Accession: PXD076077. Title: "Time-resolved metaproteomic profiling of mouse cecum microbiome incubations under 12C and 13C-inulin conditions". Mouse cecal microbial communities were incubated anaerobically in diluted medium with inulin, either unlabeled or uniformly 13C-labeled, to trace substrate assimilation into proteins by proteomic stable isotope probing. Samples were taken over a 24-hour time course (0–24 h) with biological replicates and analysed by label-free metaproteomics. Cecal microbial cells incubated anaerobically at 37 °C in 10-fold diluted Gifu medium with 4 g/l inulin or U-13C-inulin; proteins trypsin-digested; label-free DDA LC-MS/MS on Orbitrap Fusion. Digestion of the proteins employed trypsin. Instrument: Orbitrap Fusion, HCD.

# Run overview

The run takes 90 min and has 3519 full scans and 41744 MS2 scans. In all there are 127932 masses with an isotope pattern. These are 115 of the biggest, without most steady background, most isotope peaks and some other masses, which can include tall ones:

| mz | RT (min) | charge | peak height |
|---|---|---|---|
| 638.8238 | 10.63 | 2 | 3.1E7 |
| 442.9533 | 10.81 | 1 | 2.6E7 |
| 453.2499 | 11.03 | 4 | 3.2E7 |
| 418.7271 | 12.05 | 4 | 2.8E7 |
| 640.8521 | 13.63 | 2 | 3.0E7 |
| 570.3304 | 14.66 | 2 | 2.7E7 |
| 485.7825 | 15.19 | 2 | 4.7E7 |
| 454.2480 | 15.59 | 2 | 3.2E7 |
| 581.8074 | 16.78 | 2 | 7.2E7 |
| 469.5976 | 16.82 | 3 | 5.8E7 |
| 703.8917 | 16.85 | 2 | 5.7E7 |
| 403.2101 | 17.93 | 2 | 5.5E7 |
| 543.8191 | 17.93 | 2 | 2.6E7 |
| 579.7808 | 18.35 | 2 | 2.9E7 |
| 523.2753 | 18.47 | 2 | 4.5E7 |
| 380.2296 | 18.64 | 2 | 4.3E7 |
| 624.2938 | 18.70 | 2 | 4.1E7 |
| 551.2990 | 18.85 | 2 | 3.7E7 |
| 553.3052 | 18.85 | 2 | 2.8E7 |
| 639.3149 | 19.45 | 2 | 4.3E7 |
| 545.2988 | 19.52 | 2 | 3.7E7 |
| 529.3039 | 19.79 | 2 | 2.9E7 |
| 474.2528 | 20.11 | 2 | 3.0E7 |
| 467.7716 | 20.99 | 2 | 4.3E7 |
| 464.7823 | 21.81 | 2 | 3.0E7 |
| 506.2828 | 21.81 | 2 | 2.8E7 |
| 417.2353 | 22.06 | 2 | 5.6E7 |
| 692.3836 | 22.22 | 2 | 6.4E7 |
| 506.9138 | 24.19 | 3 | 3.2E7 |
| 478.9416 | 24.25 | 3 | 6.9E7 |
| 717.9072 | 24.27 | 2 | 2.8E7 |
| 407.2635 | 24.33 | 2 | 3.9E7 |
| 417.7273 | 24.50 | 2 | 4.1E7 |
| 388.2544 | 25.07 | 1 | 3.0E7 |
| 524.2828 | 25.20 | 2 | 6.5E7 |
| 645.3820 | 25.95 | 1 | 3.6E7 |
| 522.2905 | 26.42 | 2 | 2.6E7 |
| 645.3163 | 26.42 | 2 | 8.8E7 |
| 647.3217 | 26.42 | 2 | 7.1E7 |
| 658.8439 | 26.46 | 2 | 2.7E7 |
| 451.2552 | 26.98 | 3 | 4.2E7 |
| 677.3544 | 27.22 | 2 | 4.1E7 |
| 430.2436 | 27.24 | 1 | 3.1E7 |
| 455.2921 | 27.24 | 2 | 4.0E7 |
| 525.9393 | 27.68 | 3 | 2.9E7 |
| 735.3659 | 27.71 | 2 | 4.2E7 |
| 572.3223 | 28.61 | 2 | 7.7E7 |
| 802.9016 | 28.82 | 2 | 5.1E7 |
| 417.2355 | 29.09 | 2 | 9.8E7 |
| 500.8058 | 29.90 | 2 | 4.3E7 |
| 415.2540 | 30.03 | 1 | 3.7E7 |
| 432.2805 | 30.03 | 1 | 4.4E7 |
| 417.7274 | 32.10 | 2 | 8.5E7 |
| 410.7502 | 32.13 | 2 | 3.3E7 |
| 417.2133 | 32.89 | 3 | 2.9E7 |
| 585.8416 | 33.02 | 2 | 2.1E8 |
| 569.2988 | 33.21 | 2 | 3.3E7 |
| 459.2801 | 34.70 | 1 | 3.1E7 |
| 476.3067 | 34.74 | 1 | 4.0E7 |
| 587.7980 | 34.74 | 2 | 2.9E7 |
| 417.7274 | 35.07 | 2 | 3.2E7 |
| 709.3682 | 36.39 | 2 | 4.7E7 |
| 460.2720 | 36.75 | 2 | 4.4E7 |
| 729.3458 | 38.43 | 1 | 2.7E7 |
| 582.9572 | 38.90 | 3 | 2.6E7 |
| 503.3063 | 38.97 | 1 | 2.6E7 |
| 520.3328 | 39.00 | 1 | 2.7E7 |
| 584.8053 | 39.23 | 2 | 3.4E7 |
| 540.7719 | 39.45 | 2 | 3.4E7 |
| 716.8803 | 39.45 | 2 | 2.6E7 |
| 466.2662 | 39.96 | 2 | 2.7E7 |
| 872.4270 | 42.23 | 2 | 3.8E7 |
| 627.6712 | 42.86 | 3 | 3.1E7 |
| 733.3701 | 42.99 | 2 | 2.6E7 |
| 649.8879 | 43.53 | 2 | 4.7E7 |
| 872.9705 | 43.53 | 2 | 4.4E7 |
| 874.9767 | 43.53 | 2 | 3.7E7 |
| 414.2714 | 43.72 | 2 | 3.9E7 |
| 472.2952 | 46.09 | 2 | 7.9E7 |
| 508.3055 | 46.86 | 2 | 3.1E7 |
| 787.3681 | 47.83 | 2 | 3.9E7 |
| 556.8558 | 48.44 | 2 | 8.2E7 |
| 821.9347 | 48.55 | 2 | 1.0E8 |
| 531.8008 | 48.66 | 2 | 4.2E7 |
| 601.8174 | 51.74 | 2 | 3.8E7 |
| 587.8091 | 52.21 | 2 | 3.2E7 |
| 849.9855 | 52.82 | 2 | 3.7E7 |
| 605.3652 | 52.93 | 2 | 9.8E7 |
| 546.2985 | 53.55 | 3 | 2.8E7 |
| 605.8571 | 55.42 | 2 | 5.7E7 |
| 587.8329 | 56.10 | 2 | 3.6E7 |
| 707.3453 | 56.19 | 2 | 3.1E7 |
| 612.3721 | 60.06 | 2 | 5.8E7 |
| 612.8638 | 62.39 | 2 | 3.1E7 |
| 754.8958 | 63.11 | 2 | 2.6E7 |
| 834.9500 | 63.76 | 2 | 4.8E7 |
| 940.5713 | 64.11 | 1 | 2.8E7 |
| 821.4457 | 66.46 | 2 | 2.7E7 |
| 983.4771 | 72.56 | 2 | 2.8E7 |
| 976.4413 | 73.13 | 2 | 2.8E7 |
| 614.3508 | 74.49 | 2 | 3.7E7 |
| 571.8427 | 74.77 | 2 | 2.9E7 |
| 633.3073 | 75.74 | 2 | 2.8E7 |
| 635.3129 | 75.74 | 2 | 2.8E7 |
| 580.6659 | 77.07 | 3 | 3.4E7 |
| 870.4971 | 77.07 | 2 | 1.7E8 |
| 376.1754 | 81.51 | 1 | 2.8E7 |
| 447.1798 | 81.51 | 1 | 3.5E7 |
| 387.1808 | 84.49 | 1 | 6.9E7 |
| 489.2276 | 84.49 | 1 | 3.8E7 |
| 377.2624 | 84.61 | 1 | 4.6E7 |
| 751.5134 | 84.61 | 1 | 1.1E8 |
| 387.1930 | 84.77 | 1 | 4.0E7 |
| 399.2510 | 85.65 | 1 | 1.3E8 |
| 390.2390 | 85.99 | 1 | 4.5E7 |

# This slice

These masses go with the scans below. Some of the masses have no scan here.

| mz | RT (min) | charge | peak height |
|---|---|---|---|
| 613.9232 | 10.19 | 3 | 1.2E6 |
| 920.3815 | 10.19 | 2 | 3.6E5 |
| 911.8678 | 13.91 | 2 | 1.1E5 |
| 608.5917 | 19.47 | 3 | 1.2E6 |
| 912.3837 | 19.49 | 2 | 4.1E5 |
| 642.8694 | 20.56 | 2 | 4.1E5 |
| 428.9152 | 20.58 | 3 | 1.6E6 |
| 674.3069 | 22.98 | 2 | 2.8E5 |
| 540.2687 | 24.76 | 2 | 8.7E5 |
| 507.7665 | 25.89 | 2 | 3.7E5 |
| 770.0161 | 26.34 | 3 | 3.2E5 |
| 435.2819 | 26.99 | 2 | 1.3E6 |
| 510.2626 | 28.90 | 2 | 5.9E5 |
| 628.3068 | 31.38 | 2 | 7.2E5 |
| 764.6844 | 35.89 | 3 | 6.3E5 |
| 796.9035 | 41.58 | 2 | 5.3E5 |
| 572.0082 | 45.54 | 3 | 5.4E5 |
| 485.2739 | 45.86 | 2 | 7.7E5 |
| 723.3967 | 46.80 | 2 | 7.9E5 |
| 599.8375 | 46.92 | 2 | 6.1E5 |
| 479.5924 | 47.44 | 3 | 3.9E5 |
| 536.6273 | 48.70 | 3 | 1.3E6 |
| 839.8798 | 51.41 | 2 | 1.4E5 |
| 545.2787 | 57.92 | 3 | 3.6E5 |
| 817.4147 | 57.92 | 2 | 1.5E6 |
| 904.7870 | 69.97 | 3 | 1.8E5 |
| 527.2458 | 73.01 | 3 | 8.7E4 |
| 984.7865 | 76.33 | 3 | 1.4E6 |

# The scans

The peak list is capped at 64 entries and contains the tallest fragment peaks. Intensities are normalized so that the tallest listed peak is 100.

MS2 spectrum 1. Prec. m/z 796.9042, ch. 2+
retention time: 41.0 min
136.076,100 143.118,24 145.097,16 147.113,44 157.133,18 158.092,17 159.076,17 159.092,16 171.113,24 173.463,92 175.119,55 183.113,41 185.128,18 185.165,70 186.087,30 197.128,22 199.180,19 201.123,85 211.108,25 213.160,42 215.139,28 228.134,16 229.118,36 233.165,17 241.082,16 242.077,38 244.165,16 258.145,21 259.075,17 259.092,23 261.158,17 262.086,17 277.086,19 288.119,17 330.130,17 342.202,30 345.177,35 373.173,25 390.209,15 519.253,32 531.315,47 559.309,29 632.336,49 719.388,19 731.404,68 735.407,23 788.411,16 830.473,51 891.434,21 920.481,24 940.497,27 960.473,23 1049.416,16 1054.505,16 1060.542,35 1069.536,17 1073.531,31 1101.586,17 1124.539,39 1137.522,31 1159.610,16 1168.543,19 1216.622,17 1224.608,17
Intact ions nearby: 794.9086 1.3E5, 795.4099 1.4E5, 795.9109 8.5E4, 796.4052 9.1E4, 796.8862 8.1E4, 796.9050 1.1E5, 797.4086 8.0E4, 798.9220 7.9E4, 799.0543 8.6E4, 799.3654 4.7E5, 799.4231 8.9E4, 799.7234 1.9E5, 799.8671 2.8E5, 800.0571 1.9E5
Top candidate: unassigned

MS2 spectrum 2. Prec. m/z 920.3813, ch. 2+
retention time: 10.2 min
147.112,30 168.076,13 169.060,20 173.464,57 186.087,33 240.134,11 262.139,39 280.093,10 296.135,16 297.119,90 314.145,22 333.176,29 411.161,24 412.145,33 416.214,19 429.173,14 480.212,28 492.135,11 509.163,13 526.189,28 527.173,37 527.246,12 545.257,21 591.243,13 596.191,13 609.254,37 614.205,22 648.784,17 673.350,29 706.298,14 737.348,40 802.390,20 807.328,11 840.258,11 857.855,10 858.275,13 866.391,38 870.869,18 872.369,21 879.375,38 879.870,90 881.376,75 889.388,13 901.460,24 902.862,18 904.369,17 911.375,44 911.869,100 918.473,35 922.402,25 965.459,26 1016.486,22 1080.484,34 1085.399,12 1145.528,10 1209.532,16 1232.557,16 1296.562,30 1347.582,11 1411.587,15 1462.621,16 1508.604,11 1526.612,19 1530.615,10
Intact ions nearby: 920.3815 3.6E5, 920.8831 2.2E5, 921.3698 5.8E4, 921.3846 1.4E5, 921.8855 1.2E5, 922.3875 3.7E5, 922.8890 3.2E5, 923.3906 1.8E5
Top candidate: QGQDDSEDVEKEM(ox)ADK [confident, 99%]
Assignments: 147.11: y1, 168.08: b2-H2O, 169.06: b2-NH3, 186.09: b2, 262.14: y2, 296.14: b3-H2O, 297.12: b3-NH3, 314.15: b3, 333.18: y3, 411.16: b4-H2O, 412.15: b4-NH3, 416.21: y4-CH4SO, 429.17: b4, 480.21: y4, 526.19: b5-H2O, 527.17: b5-NH3, 545.26: y5-CH4SO, 591.24: y5-H2O, 609.25: y5, 614.21: b6-NH3, 648.78: y11 2+, 673.35: y6-CH4SO, 706.30: y12 2+, 737.35: y6, 802.39: y7-CH4SO, 858.28: b8-NH3, 866.39: y7, 901.46: y8-CH4SO, 911.38: p-H2O 2+, 911.87: p-NH3 2+, 965.46: y8, 1016.49: y9-CH4SO, 1080.48: y9, 1085.40: b10-H2O, 1145.53: y10-CH4SO, 1209.53: y10, 1232.56: y11-CH4SO, 1296.56: y11, 1347.58: y12-CH4SO, 1411.59: y12, 1462.62: y13-CH4SO, 1508.60: y13-H2O, 1526.61: y13

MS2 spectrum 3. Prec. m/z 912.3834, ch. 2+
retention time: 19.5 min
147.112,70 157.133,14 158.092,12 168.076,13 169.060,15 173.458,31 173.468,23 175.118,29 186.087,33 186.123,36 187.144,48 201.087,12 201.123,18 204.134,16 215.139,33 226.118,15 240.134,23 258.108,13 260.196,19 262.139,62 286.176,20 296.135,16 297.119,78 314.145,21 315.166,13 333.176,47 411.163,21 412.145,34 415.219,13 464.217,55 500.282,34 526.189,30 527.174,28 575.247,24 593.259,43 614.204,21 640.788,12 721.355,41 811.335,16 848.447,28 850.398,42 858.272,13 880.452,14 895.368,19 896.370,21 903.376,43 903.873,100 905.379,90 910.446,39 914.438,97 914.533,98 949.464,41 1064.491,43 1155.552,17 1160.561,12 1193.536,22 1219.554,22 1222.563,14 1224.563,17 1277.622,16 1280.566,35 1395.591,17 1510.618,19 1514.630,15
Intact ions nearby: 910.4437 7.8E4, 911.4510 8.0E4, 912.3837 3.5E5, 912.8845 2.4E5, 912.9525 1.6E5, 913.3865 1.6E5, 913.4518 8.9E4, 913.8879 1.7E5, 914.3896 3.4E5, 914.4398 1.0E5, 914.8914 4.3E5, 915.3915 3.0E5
Against scan 2, the neutral mass is about 16.00 Da lighter. The peaks in common include that scan's b2, b3, y1, y2 and y3. Shifted by that mass: that scan's y4 to 464.22, y5 to 593.26, y6 to 721.36, y7 to 850.40, y8 to 949.46.
Top candidate: QGQDDSEDVEKEMADK [confident, 99%]
Assignments: 147.11: y1, 158.09: a2, 168.08: b2-H2O, 169.06: b2-NH3, 186.09: b2, 262.14: y2, 296.14: b3-H2O, 297.12: b3-NH3, 314.15: b3, 315.17: y3-H2O, 333.18: y3, 411.16: b4-H2O, 412.15: b4-NH3, 464.22: y4, 526.19: b5-H2O, 527.17: b5-NH3, 575.25: y5-H2O, 593.26: y5, 614.20: b6-NH3, 640.79: y11 2+, 721.36: y6, 811.34: y14-NH3 2+, 850.40: y7, 858.27: b8-NH3, 903.38: p-H2O 2+, 903.87: p-NH3 2+, 949.46: y8, 1064.49: y9, 1193.54: y10, 1280.57: y11, 1395.59: y12, 1510.62: y13

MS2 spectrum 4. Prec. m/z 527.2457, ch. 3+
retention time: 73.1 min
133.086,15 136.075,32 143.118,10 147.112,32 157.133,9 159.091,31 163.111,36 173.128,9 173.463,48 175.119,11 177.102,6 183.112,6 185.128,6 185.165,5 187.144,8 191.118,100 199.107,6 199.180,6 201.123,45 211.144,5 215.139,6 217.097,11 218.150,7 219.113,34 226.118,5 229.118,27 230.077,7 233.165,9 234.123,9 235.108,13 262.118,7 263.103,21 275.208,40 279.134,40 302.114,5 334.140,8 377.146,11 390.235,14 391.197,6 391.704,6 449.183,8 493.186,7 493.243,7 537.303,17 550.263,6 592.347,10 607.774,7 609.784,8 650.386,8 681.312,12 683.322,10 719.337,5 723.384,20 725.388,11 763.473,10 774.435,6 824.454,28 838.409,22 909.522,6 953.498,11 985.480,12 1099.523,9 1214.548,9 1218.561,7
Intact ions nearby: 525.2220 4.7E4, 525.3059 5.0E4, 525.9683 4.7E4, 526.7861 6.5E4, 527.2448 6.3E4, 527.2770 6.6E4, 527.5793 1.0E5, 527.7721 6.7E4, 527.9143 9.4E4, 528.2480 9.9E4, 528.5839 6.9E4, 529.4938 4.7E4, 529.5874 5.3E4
Top candidate: FAFDNFDWFDKK [confident, 99%]
Assignments: 147.11: y1, 159.09: imm. W, 191.12: a2, 219.11: b2, 275.21: y2, 334.14: internal-AFD, 377.15: internal-FDN, 390.24: y3, 391.20: internal-FDK, 449.18: internal-FDW, 493.24: y7 2+, 537.30: y4, 550.26: y8 2+, 607.77: y9 2+, 681.31: y10 2+, 723.38: y5, 838.41: y6, 985.48: y7, 1099.52: y8, 1214.55: y9

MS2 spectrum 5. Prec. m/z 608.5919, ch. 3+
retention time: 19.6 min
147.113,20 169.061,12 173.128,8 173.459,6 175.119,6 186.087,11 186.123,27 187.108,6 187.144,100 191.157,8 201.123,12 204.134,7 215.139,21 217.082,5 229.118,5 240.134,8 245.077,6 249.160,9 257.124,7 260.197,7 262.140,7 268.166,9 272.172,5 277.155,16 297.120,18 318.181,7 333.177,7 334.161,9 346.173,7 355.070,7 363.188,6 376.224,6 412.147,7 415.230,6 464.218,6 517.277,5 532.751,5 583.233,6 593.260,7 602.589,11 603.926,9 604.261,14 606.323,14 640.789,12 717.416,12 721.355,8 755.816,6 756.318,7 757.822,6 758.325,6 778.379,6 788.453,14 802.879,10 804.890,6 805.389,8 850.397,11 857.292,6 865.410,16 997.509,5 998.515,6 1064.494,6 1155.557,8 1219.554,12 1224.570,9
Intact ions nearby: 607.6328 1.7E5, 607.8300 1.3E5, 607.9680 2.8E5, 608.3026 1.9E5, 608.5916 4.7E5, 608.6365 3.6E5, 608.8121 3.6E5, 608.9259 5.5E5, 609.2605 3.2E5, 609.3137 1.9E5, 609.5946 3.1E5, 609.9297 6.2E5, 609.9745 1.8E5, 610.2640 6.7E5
Same neutral mass as scan 3, in a different charge state and at about the same time. The peaks in common include that scan's y2, y3, y4, y5, y6, y7, y9 and y11 2+.
Top candidate: QGQDDSEDVEKEMADK [confident, 99%]
Assignments: 147.11: y1, 169.06: b2-NH3, 186.09: b2, 262.14: y2, 297.12: b3-NH3, 333.18: y3, 412.15: b4-NH3, 464.22: y4, 532.75: y9 2+, 593.26: y5, 602.59: p-H2O 3+, 640.79: y11 2+, 721.36: y6, 755.82: y13 2+, 756.32: y13 2+ M+1, 850.40: y7, 857.29: b8-H2O, 1064.49: y9

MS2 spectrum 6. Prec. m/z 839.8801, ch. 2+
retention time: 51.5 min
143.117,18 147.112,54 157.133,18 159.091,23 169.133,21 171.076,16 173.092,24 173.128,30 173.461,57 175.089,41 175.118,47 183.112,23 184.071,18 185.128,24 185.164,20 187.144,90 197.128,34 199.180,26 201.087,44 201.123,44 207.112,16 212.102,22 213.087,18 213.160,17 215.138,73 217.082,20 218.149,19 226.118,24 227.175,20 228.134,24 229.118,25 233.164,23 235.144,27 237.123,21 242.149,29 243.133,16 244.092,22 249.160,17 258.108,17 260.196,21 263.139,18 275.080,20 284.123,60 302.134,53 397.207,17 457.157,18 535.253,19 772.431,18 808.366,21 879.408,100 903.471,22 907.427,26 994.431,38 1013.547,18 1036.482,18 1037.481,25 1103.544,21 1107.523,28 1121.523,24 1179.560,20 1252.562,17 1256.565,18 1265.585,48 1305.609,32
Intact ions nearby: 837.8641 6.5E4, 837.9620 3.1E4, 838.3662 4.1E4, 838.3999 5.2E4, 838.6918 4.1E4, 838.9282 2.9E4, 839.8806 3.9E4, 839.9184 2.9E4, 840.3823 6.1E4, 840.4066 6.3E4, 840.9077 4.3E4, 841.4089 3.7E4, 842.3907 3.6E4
Top candidate: GC(cam)GVSDAEMGILAGADR [fairly confident, 90%]
Assignments: 175.12: y1, 275.08: b3, 772.43: y8, 903.47: y9, 1103.54: y11, 1305.61: y13

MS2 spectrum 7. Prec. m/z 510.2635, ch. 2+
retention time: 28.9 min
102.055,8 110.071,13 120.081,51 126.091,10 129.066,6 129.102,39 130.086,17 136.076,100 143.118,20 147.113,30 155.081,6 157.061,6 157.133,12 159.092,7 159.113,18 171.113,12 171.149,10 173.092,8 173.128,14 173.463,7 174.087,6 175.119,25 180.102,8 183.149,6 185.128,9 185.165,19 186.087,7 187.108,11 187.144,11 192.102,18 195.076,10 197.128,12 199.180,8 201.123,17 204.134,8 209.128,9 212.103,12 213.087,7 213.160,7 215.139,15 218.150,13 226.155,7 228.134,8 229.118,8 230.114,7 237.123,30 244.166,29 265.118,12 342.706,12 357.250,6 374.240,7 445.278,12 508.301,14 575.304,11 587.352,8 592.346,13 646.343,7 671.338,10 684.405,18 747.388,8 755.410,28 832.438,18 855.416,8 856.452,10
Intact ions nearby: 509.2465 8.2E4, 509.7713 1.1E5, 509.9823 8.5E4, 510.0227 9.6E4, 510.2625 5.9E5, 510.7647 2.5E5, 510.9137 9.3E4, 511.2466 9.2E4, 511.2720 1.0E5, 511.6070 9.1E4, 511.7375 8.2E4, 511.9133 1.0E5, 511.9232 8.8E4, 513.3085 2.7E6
Top candidate: YTFYAGVAK [confident, 98%]
Assignments: 120.08: imm. F, 129.10: y1-H2O, 130.09: y1-NH3, 136.08: imm. Y, 147.11: y1, 201.12: y2-NH3, 218.15: y2, 228.13: internal-AGV, 237.12: a2, 265.12: b2, 374.24: y4, 445.28: y5, 755.41: y7, 856.45: y8

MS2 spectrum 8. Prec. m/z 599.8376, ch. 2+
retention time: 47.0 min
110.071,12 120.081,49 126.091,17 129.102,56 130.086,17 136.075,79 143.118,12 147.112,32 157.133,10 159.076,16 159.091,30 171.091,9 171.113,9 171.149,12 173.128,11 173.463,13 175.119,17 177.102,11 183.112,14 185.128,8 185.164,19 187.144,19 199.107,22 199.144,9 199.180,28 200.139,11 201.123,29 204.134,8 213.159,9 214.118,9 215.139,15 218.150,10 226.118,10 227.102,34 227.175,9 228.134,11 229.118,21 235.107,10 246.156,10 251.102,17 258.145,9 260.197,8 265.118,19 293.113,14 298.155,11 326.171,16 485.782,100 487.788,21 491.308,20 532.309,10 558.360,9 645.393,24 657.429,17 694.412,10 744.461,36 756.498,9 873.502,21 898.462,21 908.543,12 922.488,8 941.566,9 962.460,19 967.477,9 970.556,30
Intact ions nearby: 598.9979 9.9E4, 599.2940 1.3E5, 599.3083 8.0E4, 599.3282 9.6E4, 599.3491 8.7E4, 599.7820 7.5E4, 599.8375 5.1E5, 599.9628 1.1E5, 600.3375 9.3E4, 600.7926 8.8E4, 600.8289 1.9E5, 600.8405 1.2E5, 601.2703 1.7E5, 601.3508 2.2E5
Top candidate: IDPEVLNSLAK [confident, 99%]
Assignments: 129.10: y1-H2O, 130.09: y1-NH3, 147.11: y1, 200.14: y2-H2O, 201.12: a2, 218.15: y2, 229.12: b2, 258.15: y5-NH3 2+, 326.17: b3, 485.78: y9 2+, 532.31: y5, 645.39: y6, 744.46: y7, 873.50: y8, 970.56: y9

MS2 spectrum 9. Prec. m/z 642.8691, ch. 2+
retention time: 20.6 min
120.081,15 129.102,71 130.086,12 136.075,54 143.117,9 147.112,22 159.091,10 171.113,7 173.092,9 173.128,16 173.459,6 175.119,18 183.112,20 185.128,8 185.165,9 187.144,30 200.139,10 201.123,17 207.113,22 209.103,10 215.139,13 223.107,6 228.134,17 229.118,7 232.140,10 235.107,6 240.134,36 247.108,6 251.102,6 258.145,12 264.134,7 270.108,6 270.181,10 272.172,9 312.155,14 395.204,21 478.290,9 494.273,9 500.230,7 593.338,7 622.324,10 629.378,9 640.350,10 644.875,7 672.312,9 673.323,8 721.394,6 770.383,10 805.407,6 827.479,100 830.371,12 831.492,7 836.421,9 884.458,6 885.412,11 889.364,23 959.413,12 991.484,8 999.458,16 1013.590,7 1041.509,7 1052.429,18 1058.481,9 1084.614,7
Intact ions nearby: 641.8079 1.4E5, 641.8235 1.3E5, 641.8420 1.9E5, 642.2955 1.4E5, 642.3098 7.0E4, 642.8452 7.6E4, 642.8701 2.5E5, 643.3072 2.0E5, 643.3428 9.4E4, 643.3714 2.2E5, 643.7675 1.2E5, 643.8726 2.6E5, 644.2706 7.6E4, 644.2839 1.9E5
Top candidate: VTEKPTPIFPR [confident, 99%]
Assignments: 120.08: imm. F, 173.13: a2, 175.12: y1, 183.11: b2-H2O, 201.12: b2, 272.17: y2, 312.16: b3-H2O, 478.29: y8 2+, 593.34: y10 2+, 629.38: y5, 827.48: y7, 1084.61: y9

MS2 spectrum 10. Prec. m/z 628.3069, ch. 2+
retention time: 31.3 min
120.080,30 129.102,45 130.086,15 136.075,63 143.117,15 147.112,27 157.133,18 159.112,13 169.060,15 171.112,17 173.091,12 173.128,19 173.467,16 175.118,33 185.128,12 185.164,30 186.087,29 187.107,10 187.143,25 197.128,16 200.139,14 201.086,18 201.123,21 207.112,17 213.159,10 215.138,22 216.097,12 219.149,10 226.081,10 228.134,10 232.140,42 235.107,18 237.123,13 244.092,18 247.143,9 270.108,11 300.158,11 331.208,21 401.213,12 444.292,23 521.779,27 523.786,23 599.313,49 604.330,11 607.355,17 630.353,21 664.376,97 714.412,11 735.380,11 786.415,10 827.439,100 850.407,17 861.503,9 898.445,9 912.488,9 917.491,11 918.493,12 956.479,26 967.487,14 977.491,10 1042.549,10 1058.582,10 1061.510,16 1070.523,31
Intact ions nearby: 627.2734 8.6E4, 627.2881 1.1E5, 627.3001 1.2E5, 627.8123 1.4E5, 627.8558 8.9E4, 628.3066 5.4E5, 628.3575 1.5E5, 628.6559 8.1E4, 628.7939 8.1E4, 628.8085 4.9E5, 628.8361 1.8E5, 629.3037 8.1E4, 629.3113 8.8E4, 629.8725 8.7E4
Top candidate: ANNEYGYLVGR [confident, 99%]
Assignments: 136.08: imm. Y, 169.06: b2-NH3, 175.12: y1, 186.09: b2, 232.14: y2, 331.21: y3, 444.29: y4, 607.36: y5, 664.38: y6, 827.44: y7, 956.48: y8, 1070.52: y9

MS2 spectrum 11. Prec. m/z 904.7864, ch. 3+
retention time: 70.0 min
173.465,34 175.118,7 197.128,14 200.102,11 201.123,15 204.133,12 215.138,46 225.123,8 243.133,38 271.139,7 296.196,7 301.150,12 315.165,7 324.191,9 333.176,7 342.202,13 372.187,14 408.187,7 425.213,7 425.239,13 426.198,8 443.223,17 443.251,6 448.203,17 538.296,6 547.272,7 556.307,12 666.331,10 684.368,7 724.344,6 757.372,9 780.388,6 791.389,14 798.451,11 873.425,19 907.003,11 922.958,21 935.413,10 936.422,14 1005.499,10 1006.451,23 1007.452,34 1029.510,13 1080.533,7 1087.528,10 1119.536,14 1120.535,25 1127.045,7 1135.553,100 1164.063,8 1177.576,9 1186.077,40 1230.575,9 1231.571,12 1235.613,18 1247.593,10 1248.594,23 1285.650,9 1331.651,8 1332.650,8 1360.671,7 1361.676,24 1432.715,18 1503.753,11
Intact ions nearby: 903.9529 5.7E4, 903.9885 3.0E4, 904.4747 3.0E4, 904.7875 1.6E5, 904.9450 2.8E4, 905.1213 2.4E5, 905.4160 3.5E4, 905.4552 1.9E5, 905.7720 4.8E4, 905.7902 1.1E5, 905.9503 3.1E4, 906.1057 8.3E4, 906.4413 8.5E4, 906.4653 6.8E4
Top candidate: ELVTPDNVVWIDGSEEQIEDLRR [fairly confident, 90%]
Assignments: 175.12: y1, 201.12: internal-VT, 215.14: a2, 225.12: b2-H2O, 243.13: b2, 324.19: b3-H2O, 342.20: b3, 425.24: b4-H2O, 426.20: internal-PDNV, 443.25: b4, 666.33: y11 2+, 780.39: y13 2+, 873.43: y14 2+, 922.96: y15 2+, 1029.51: y17 2+, 1127.05: y19-NH3 2+, 1135.55: y19 2+, 1186.08: y20 2+, 1235.61: y21 2+, 1331.65: y11, 1332.65: y11 M+1

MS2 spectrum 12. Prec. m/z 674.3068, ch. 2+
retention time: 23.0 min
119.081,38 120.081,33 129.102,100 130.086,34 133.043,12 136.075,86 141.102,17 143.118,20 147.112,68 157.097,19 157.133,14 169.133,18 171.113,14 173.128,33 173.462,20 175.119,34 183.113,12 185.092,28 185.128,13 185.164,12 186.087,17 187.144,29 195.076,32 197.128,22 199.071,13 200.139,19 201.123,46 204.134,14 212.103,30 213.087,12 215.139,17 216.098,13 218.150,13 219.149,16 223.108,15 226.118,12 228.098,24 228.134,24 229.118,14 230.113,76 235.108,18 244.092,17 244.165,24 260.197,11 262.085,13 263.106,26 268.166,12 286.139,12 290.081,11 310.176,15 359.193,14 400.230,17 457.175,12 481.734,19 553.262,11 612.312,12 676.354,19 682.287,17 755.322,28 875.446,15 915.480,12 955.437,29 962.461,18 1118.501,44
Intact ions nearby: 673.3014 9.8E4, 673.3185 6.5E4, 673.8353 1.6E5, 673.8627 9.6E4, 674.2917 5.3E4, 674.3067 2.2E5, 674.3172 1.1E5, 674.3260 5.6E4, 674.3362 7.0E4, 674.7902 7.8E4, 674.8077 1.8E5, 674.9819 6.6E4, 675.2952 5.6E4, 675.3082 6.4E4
Top candidate: TQYSLSDDQYK [confident, 99%]
Assignments: 129.10: y1-H2O, 130.09: y1-NH3, 136.08: imm. Y, 147.11: y1, 212.10: b2-H2O, 213.09: b2-NH3, 230.11: b2, 310.18: y2, 553.26: y4, 755.32: y6, 955.44: y8, 1118.50: y9

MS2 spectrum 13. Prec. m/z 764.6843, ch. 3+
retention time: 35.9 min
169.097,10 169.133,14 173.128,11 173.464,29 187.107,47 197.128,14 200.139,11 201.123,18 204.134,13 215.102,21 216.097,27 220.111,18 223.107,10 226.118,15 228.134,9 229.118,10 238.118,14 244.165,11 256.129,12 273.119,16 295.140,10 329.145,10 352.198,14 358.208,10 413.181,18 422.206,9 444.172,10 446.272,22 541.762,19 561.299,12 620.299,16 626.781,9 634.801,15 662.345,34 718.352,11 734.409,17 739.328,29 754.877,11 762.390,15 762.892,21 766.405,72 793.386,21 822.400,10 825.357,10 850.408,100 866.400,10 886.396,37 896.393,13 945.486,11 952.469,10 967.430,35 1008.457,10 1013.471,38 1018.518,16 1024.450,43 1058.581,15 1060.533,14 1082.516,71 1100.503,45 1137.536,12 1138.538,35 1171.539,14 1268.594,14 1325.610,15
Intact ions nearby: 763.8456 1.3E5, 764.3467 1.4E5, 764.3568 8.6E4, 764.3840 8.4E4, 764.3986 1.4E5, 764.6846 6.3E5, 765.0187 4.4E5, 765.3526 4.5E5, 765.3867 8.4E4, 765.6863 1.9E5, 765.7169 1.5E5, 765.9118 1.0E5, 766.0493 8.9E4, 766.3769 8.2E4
Top candidate: TLHPDNM(ox)AAGPASYGMTDTLGR [confident, 99%]
Assignments: 197.13: b2-H2O, 226.12: internal-AGP, 238.12: internal-PAS-H2O, 256.13: internal-PAS, 352.20: b3, 413.18: b7 2+, 446.27: y4, 561.30: y5, 634.80: y12 2+, 662.35: y6, 793.39: y7, 825.36: b7, 850.41: y8, 896.39: b8, 967.43: b9, 1013.47: y9, 1024.45: b10, 1100.50: y10, 1171.54: y11, 1268.59: y12, 1325.61: y13

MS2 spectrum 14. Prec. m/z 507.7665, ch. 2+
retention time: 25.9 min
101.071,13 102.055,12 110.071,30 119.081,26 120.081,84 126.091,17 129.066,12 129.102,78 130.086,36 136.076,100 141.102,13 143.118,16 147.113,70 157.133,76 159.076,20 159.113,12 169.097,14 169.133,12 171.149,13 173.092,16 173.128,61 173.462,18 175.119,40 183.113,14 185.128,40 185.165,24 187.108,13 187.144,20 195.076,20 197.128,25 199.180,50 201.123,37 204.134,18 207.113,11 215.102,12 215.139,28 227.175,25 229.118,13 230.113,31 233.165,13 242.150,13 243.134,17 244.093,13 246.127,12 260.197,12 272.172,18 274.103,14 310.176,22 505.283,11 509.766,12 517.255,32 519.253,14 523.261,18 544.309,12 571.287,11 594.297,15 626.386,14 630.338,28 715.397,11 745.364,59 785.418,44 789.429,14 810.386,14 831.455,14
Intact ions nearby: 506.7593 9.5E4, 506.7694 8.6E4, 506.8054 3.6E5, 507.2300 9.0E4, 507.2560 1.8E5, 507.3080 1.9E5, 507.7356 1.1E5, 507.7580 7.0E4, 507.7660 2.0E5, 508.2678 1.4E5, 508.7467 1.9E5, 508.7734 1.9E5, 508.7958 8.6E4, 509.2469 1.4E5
Top candidate: TQTLNFYK [fairly confident, 95%]
Assignments: 101.07: imm. Q, 120.08: imm. F, 129.10: y1-H2O, 130.09: y1-NH3, 136.08: imm. Y, 147.11: y1, 230.11: b2, 310.18: y2, 571.29: y4, 785.42: y6

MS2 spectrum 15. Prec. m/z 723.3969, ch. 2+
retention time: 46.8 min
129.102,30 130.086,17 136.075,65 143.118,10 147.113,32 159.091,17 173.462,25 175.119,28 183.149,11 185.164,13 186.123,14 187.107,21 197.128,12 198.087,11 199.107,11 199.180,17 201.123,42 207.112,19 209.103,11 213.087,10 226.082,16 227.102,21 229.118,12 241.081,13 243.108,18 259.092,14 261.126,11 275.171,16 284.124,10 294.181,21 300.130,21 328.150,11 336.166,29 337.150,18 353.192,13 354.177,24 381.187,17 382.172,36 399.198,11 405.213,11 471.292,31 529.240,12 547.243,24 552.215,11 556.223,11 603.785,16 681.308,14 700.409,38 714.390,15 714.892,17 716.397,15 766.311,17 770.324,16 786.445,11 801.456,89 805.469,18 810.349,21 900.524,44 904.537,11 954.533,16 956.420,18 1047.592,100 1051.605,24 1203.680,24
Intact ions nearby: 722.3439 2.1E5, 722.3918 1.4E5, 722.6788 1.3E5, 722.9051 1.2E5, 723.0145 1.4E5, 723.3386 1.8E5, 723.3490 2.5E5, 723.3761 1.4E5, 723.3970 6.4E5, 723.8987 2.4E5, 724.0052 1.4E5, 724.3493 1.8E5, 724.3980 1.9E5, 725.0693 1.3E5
Top candidate: QNGVFVTGGAINLR [confident, 99%]
Assignments: 175.12: y1, 226.08: b2-NH3, 243.11: b2, 300.13: b3, 381.19: b4-H2O, 382.17: b4-NH3, 399.20: b4, 405.21: internal-FVTG, 529.24: b5-NH3, 700.41: y7, 714.39: p-H2O 2+, 714.89: p-H2O 2+ M+1, 801.46: y8, 900.52: y9, 1047.59: y10, 1203.68: y12

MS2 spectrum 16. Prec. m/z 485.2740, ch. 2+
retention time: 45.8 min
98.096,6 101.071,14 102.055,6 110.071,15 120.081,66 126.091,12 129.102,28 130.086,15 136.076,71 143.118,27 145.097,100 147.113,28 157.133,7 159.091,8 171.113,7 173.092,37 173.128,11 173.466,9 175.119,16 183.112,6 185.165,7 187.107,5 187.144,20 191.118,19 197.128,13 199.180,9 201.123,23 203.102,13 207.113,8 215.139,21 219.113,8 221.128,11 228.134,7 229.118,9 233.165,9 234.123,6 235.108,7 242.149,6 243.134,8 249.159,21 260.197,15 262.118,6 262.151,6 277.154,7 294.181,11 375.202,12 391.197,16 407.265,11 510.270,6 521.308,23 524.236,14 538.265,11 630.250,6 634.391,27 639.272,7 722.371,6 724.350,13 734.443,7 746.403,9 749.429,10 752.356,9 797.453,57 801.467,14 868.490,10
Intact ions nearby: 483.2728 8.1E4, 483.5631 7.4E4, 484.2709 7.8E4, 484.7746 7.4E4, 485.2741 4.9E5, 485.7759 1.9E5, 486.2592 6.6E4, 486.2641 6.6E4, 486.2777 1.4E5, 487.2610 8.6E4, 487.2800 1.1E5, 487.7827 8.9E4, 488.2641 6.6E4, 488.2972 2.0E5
Top candidate: TAYINFLK [confident, 99%]
Assignments: 120.08: imm. F, 129.10: y1-H2O, 130.09: y1-NH3, 136.08: imm. Y, 145.10: a2, 147.11: y1, 173.09: b2, 207.11: internal-AY-CO, 228.13: internal-IN, 234.12: internal-NF-CO, 235.11: internal-AY, 249.16: internal-YI-CO, 260.20: y2, 262.12: internal-NF, 277.15: internal-YI, 375.20: internal-INF, 391.20: internal-YIN, 407.27: y3, 521.31: y4, 538.27: internal-YINF, 634.39: y5, 797.45: y6, 868.49: y7

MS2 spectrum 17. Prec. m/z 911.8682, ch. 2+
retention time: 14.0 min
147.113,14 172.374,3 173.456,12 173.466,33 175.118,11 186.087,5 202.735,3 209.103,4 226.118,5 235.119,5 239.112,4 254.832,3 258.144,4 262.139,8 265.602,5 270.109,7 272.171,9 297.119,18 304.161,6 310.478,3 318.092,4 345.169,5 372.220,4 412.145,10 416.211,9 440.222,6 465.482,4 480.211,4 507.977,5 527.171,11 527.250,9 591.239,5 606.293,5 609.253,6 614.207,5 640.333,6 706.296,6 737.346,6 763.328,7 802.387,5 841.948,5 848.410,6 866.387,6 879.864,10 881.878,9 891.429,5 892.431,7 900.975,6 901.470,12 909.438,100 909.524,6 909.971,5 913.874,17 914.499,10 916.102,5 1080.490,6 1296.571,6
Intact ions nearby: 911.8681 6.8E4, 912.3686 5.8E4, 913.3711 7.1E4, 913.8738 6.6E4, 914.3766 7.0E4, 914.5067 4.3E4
Compared with scan 2, this peptide measures about 17.03 Da lighter. Recurring here: that scan's y2, y4, y5, y6, y7, y9, y11 and y12 2+. Moved by the same mass: scan 2's b3 to 297.12, b4 to 412.15.
Top candidate: (pyro)-QGQDDSEDVEKEM(ox)ADK [confident, 99%]
Assignments: 147.11: y1, 262.14: y2, 297.12: b3, 318.09: internal-DDS, 412.15: b4, 416.21: y4-CH4SO, 480.21: y4, 527.17: b5, 591.24: y5-H2O, 609.25: y5, 614.21: b6, 706.30: y12 2+, 737.35: y6, 802.39: y7-CH4SO, 866.39: y7, 879.86: p-CH4SO 2+, 1080.49: y9, 1296.57: y11

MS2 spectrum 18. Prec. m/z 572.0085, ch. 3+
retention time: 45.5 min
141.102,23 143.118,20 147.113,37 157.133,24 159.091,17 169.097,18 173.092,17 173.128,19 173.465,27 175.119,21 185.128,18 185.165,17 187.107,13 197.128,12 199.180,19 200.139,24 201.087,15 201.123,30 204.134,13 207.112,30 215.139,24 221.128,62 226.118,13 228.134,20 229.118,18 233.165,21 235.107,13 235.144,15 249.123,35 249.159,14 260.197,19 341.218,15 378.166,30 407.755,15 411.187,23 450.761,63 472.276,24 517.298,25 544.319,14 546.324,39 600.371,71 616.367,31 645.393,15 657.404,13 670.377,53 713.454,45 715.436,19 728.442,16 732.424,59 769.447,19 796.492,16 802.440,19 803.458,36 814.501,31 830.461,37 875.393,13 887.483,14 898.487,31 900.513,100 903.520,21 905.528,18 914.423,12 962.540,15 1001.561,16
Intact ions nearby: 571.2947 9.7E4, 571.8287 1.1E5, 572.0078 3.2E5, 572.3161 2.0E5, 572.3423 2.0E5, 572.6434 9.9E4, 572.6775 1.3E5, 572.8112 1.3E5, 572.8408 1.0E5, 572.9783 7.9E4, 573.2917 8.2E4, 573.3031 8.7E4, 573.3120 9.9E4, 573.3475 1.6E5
Top candidate: KITASVITPASVAQSIK [confident, 99%]
Assignments: 147.11: y1, 260.20: y2, 407.76: b8 2+, 450.76: y9 2+, 546.32: y5, 600.37: b6, 645.39: y6, 713.45: b7, 732.42: y7, 796.49: b8-H2O, 803.46: y8, 814.50: b8, 900.51: y9, 1001.56: y10

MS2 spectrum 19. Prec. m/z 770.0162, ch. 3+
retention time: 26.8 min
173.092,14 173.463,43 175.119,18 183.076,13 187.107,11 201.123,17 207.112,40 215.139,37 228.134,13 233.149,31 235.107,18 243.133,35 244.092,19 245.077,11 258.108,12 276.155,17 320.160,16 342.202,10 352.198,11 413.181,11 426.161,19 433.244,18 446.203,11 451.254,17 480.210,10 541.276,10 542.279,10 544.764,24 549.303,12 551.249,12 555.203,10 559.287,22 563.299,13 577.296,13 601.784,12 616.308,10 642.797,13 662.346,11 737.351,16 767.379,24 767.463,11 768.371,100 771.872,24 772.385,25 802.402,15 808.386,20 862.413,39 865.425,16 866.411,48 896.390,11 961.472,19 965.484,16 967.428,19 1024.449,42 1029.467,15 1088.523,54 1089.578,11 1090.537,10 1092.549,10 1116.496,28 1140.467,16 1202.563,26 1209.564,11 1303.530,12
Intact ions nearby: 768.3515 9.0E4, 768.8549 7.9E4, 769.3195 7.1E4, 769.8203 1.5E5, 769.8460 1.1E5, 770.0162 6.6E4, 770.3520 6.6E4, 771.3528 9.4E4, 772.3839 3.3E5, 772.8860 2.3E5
Compared with scan 13, the neutral mass is about 16.00 Da heavier. The peaks in common include that scan's b3, b7 2+, b8, b9, b10 and y6. Moved by the same mass, divided by the ion's charge: that scan's y9 to 1029.47, y10 to 1116.50, y12 2+ to 642.80.
Top candidate: TLHPDNM(ox)AAGPASYGM(ox)TDTLGR [confident, 99%]
Assignments: 175.12: y1, 215.14: b2, 352.20: b3, 413.18: b7 2+, 642.80: y12 2+, 662.35: y6, 802.40: y8-CH4SO, 896.39: b8, 967.43: b9, 1024.45: b10, 1029.47: y9, 1116.50: y10

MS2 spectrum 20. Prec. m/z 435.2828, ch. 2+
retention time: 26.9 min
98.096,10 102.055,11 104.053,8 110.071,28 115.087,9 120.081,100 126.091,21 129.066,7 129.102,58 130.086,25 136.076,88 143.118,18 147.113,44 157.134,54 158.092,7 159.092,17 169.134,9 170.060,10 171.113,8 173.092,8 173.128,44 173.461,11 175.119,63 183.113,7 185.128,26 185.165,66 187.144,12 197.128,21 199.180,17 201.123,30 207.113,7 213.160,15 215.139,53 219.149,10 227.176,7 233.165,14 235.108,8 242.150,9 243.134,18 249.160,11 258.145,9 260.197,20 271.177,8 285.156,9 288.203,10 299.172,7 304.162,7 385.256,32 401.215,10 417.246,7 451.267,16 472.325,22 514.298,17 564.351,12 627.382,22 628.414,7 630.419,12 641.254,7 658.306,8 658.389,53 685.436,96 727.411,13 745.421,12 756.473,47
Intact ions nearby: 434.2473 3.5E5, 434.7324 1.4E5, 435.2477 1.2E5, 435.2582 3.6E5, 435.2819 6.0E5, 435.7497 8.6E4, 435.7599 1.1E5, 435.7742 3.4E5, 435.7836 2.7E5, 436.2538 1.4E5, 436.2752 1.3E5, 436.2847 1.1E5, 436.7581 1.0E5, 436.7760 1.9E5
Top candidate: LAGGVAIIR [fairly confident, 85%]; alternatively LAGGVAILR [doubtful, 10%]
The sequence fits with Ile and with Leu.
Assignments, taking the likeliest candidate: 157.13: a2, 158.09: y1-NH3, 175.12: y1, 185.13: b2, 242.15: b3, 271.18: y2-NH3, 285.16: internal-AGGV, 288.20: y2, 299.17: b4, 451.27: b6-H2O, 472.33: y4, 564.35: b7-H2O, 628.41: y6, 685.44: y7, 756.47: y8

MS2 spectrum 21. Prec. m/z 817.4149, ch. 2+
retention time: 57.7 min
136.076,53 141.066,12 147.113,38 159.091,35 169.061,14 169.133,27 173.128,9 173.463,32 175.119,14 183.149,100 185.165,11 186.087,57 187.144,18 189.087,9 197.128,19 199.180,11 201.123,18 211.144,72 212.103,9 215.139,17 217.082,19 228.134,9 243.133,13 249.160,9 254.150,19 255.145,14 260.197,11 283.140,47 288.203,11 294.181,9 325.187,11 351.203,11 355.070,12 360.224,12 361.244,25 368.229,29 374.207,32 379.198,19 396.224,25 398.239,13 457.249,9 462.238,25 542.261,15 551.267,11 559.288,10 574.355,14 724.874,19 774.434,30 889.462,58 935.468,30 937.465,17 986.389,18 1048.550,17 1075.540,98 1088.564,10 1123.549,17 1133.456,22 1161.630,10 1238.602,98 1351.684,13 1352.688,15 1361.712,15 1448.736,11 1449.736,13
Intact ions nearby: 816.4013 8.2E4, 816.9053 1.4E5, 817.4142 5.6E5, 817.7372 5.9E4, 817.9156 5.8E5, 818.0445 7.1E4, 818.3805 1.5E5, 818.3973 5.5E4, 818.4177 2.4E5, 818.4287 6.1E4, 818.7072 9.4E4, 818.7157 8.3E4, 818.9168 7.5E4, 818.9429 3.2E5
Top candidate: ANPLYWDAENVTIK [confident, 99%]
Assignments: 136.08: imm. Y, 147.11: y1, 159.09: imm. W, 169.06: b2-NH3, 173.13: internal-VT-CO, 183.15: internal-PL-CO, 186.09: b2, 187.14: internal-TI-CO, 197.13: internal-TI-H2O, 201.12: internal-VT, 211.14: internal-PL, 212.10: internal-NP, 215.14: internal-TI, 255.15: a3, 260.20: y2, 283.14: b3, 325.19: internal-NPL, 361.24: y3, 368.23: a4, 374.21: internal-PLY, 379.20: b4-NH3, 396.22: b4, 542.26: b5-NH3, 559.29: b5, 574.36: y5, 724.87: y12 2+, 774.43: y7, 889.46: y8, 1075.54: y9, 1238.60: y10, 1351.68: y11, 1352.69: y11 M+1, 1448.74: y12, 1449.74: y12 M+1

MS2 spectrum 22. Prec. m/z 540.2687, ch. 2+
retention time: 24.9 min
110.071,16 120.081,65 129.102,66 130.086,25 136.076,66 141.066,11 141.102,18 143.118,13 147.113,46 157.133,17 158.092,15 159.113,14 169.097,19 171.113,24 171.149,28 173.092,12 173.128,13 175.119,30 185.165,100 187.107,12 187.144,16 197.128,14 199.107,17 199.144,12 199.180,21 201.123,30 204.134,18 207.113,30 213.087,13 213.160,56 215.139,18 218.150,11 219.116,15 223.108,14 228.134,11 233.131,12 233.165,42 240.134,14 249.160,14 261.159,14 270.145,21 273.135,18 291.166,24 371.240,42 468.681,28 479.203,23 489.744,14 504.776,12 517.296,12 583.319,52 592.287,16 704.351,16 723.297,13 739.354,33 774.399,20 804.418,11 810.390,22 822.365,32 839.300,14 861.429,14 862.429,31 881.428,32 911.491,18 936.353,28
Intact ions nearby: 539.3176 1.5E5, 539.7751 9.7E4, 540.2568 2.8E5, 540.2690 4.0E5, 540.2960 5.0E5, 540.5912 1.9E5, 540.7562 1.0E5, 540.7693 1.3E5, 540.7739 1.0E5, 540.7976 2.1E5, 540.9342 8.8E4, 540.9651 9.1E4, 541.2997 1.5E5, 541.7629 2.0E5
Top candidate: TPAAFLGSC(cam)R [confident, 99%]
Assignments: 120.08: imm. F, 158.09: y1-NH3, 171.11: a2, 175.12: y1, 199.11: b2, 240.13: internal-PAA, 270.15: b3, 479.20: y4, 489.74: y9 2+, 583.32: b6-H2O, 592.29: y5, 739.35: y6, 810.39: y7, 881.43: y8

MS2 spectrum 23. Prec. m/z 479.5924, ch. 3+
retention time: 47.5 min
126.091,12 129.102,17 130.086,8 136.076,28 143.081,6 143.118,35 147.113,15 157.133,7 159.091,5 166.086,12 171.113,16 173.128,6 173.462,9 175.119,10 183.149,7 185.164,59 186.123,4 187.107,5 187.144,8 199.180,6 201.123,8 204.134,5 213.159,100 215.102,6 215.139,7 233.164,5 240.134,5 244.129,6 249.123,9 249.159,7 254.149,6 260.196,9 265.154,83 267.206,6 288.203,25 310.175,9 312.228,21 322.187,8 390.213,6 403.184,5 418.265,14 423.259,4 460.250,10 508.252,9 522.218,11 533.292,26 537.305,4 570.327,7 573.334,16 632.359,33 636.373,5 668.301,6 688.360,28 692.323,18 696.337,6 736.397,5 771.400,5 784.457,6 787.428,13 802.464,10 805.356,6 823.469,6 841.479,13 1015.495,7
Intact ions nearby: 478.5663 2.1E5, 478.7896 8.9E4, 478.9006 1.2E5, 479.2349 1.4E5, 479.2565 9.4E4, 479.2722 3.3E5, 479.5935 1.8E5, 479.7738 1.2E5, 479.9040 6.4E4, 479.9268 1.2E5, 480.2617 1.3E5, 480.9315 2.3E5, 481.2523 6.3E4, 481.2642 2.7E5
Top candidate: KDDYLGIVDGTIK [confident, 99%]
Assignments: 129.10: y1-H2O, 130.09: y1-NH3, 136.08: imm. Y, 147.11: y1, 201.12: y4-NH3 2+, 244.13: b2, 260.20: y2, 418.27: y4, 522.22: b4, 533.29: y5, 632.36: y6, 692.32: b6, 784.46: y8-H2O, 802.46: y8

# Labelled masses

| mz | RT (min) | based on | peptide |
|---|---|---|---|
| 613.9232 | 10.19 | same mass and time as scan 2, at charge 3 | QGQDDSEDVEKEM(ox)ADK |
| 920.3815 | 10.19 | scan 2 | QGQDDSEDVEKEM(ox)ADK |
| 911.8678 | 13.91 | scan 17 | (pyro)-QGQDDSEDVEKEM(ox)ADK |
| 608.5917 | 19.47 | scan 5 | QGQDDSEDVEKEMADK |
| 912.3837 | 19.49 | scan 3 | QGQDDSEDVEKEMADK |
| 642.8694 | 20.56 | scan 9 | VTEKPTPIFPR |
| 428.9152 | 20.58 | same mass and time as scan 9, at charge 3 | VTEKPTPIFPR |
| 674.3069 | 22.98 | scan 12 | TQYSLSDDQYK |
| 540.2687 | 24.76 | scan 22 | TPAAFLGSC(cam)R |
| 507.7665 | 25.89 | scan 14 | TQTLNFYK |
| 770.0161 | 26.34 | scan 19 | TLHPDNM(ox)AAGPASYGM(ox)TDTLGR |
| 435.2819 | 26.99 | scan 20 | LAGGVAIIR |
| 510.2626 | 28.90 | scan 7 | YTFYAGVAK |
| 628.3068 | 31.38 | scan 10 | ANNEYGYLVGR |
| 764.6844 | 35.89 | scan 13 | TLHPDNM(ox)AAGPASYGMTDTLGR |
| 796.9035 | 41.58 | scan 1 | no label |
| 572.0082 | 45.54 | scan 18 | KITASVITPASVAQSIK |
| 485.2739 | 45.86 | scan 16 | TAYINFLK |
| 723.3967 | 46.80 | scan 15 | QNGVFVTGGAINLR |
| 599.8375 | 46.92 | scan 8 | IDPEVLNSLAK |
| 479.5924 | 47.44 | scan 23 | KDDYLGIVDGTIK |
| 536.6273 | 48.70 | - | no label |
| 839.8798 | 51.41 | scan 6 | GC(cam)GVSDAEMGILAGADR |
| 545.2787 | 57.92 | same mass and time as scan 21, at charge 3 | ANPLYWDAENVTIK |
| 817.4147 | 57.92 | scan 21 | ANPLYWDAENVTIK |
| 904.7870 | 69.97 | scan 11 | ELVTPDNVVWIDGSEEQIEDLRR |
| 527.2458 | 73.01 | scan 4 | FAFDNFDWFDKK |
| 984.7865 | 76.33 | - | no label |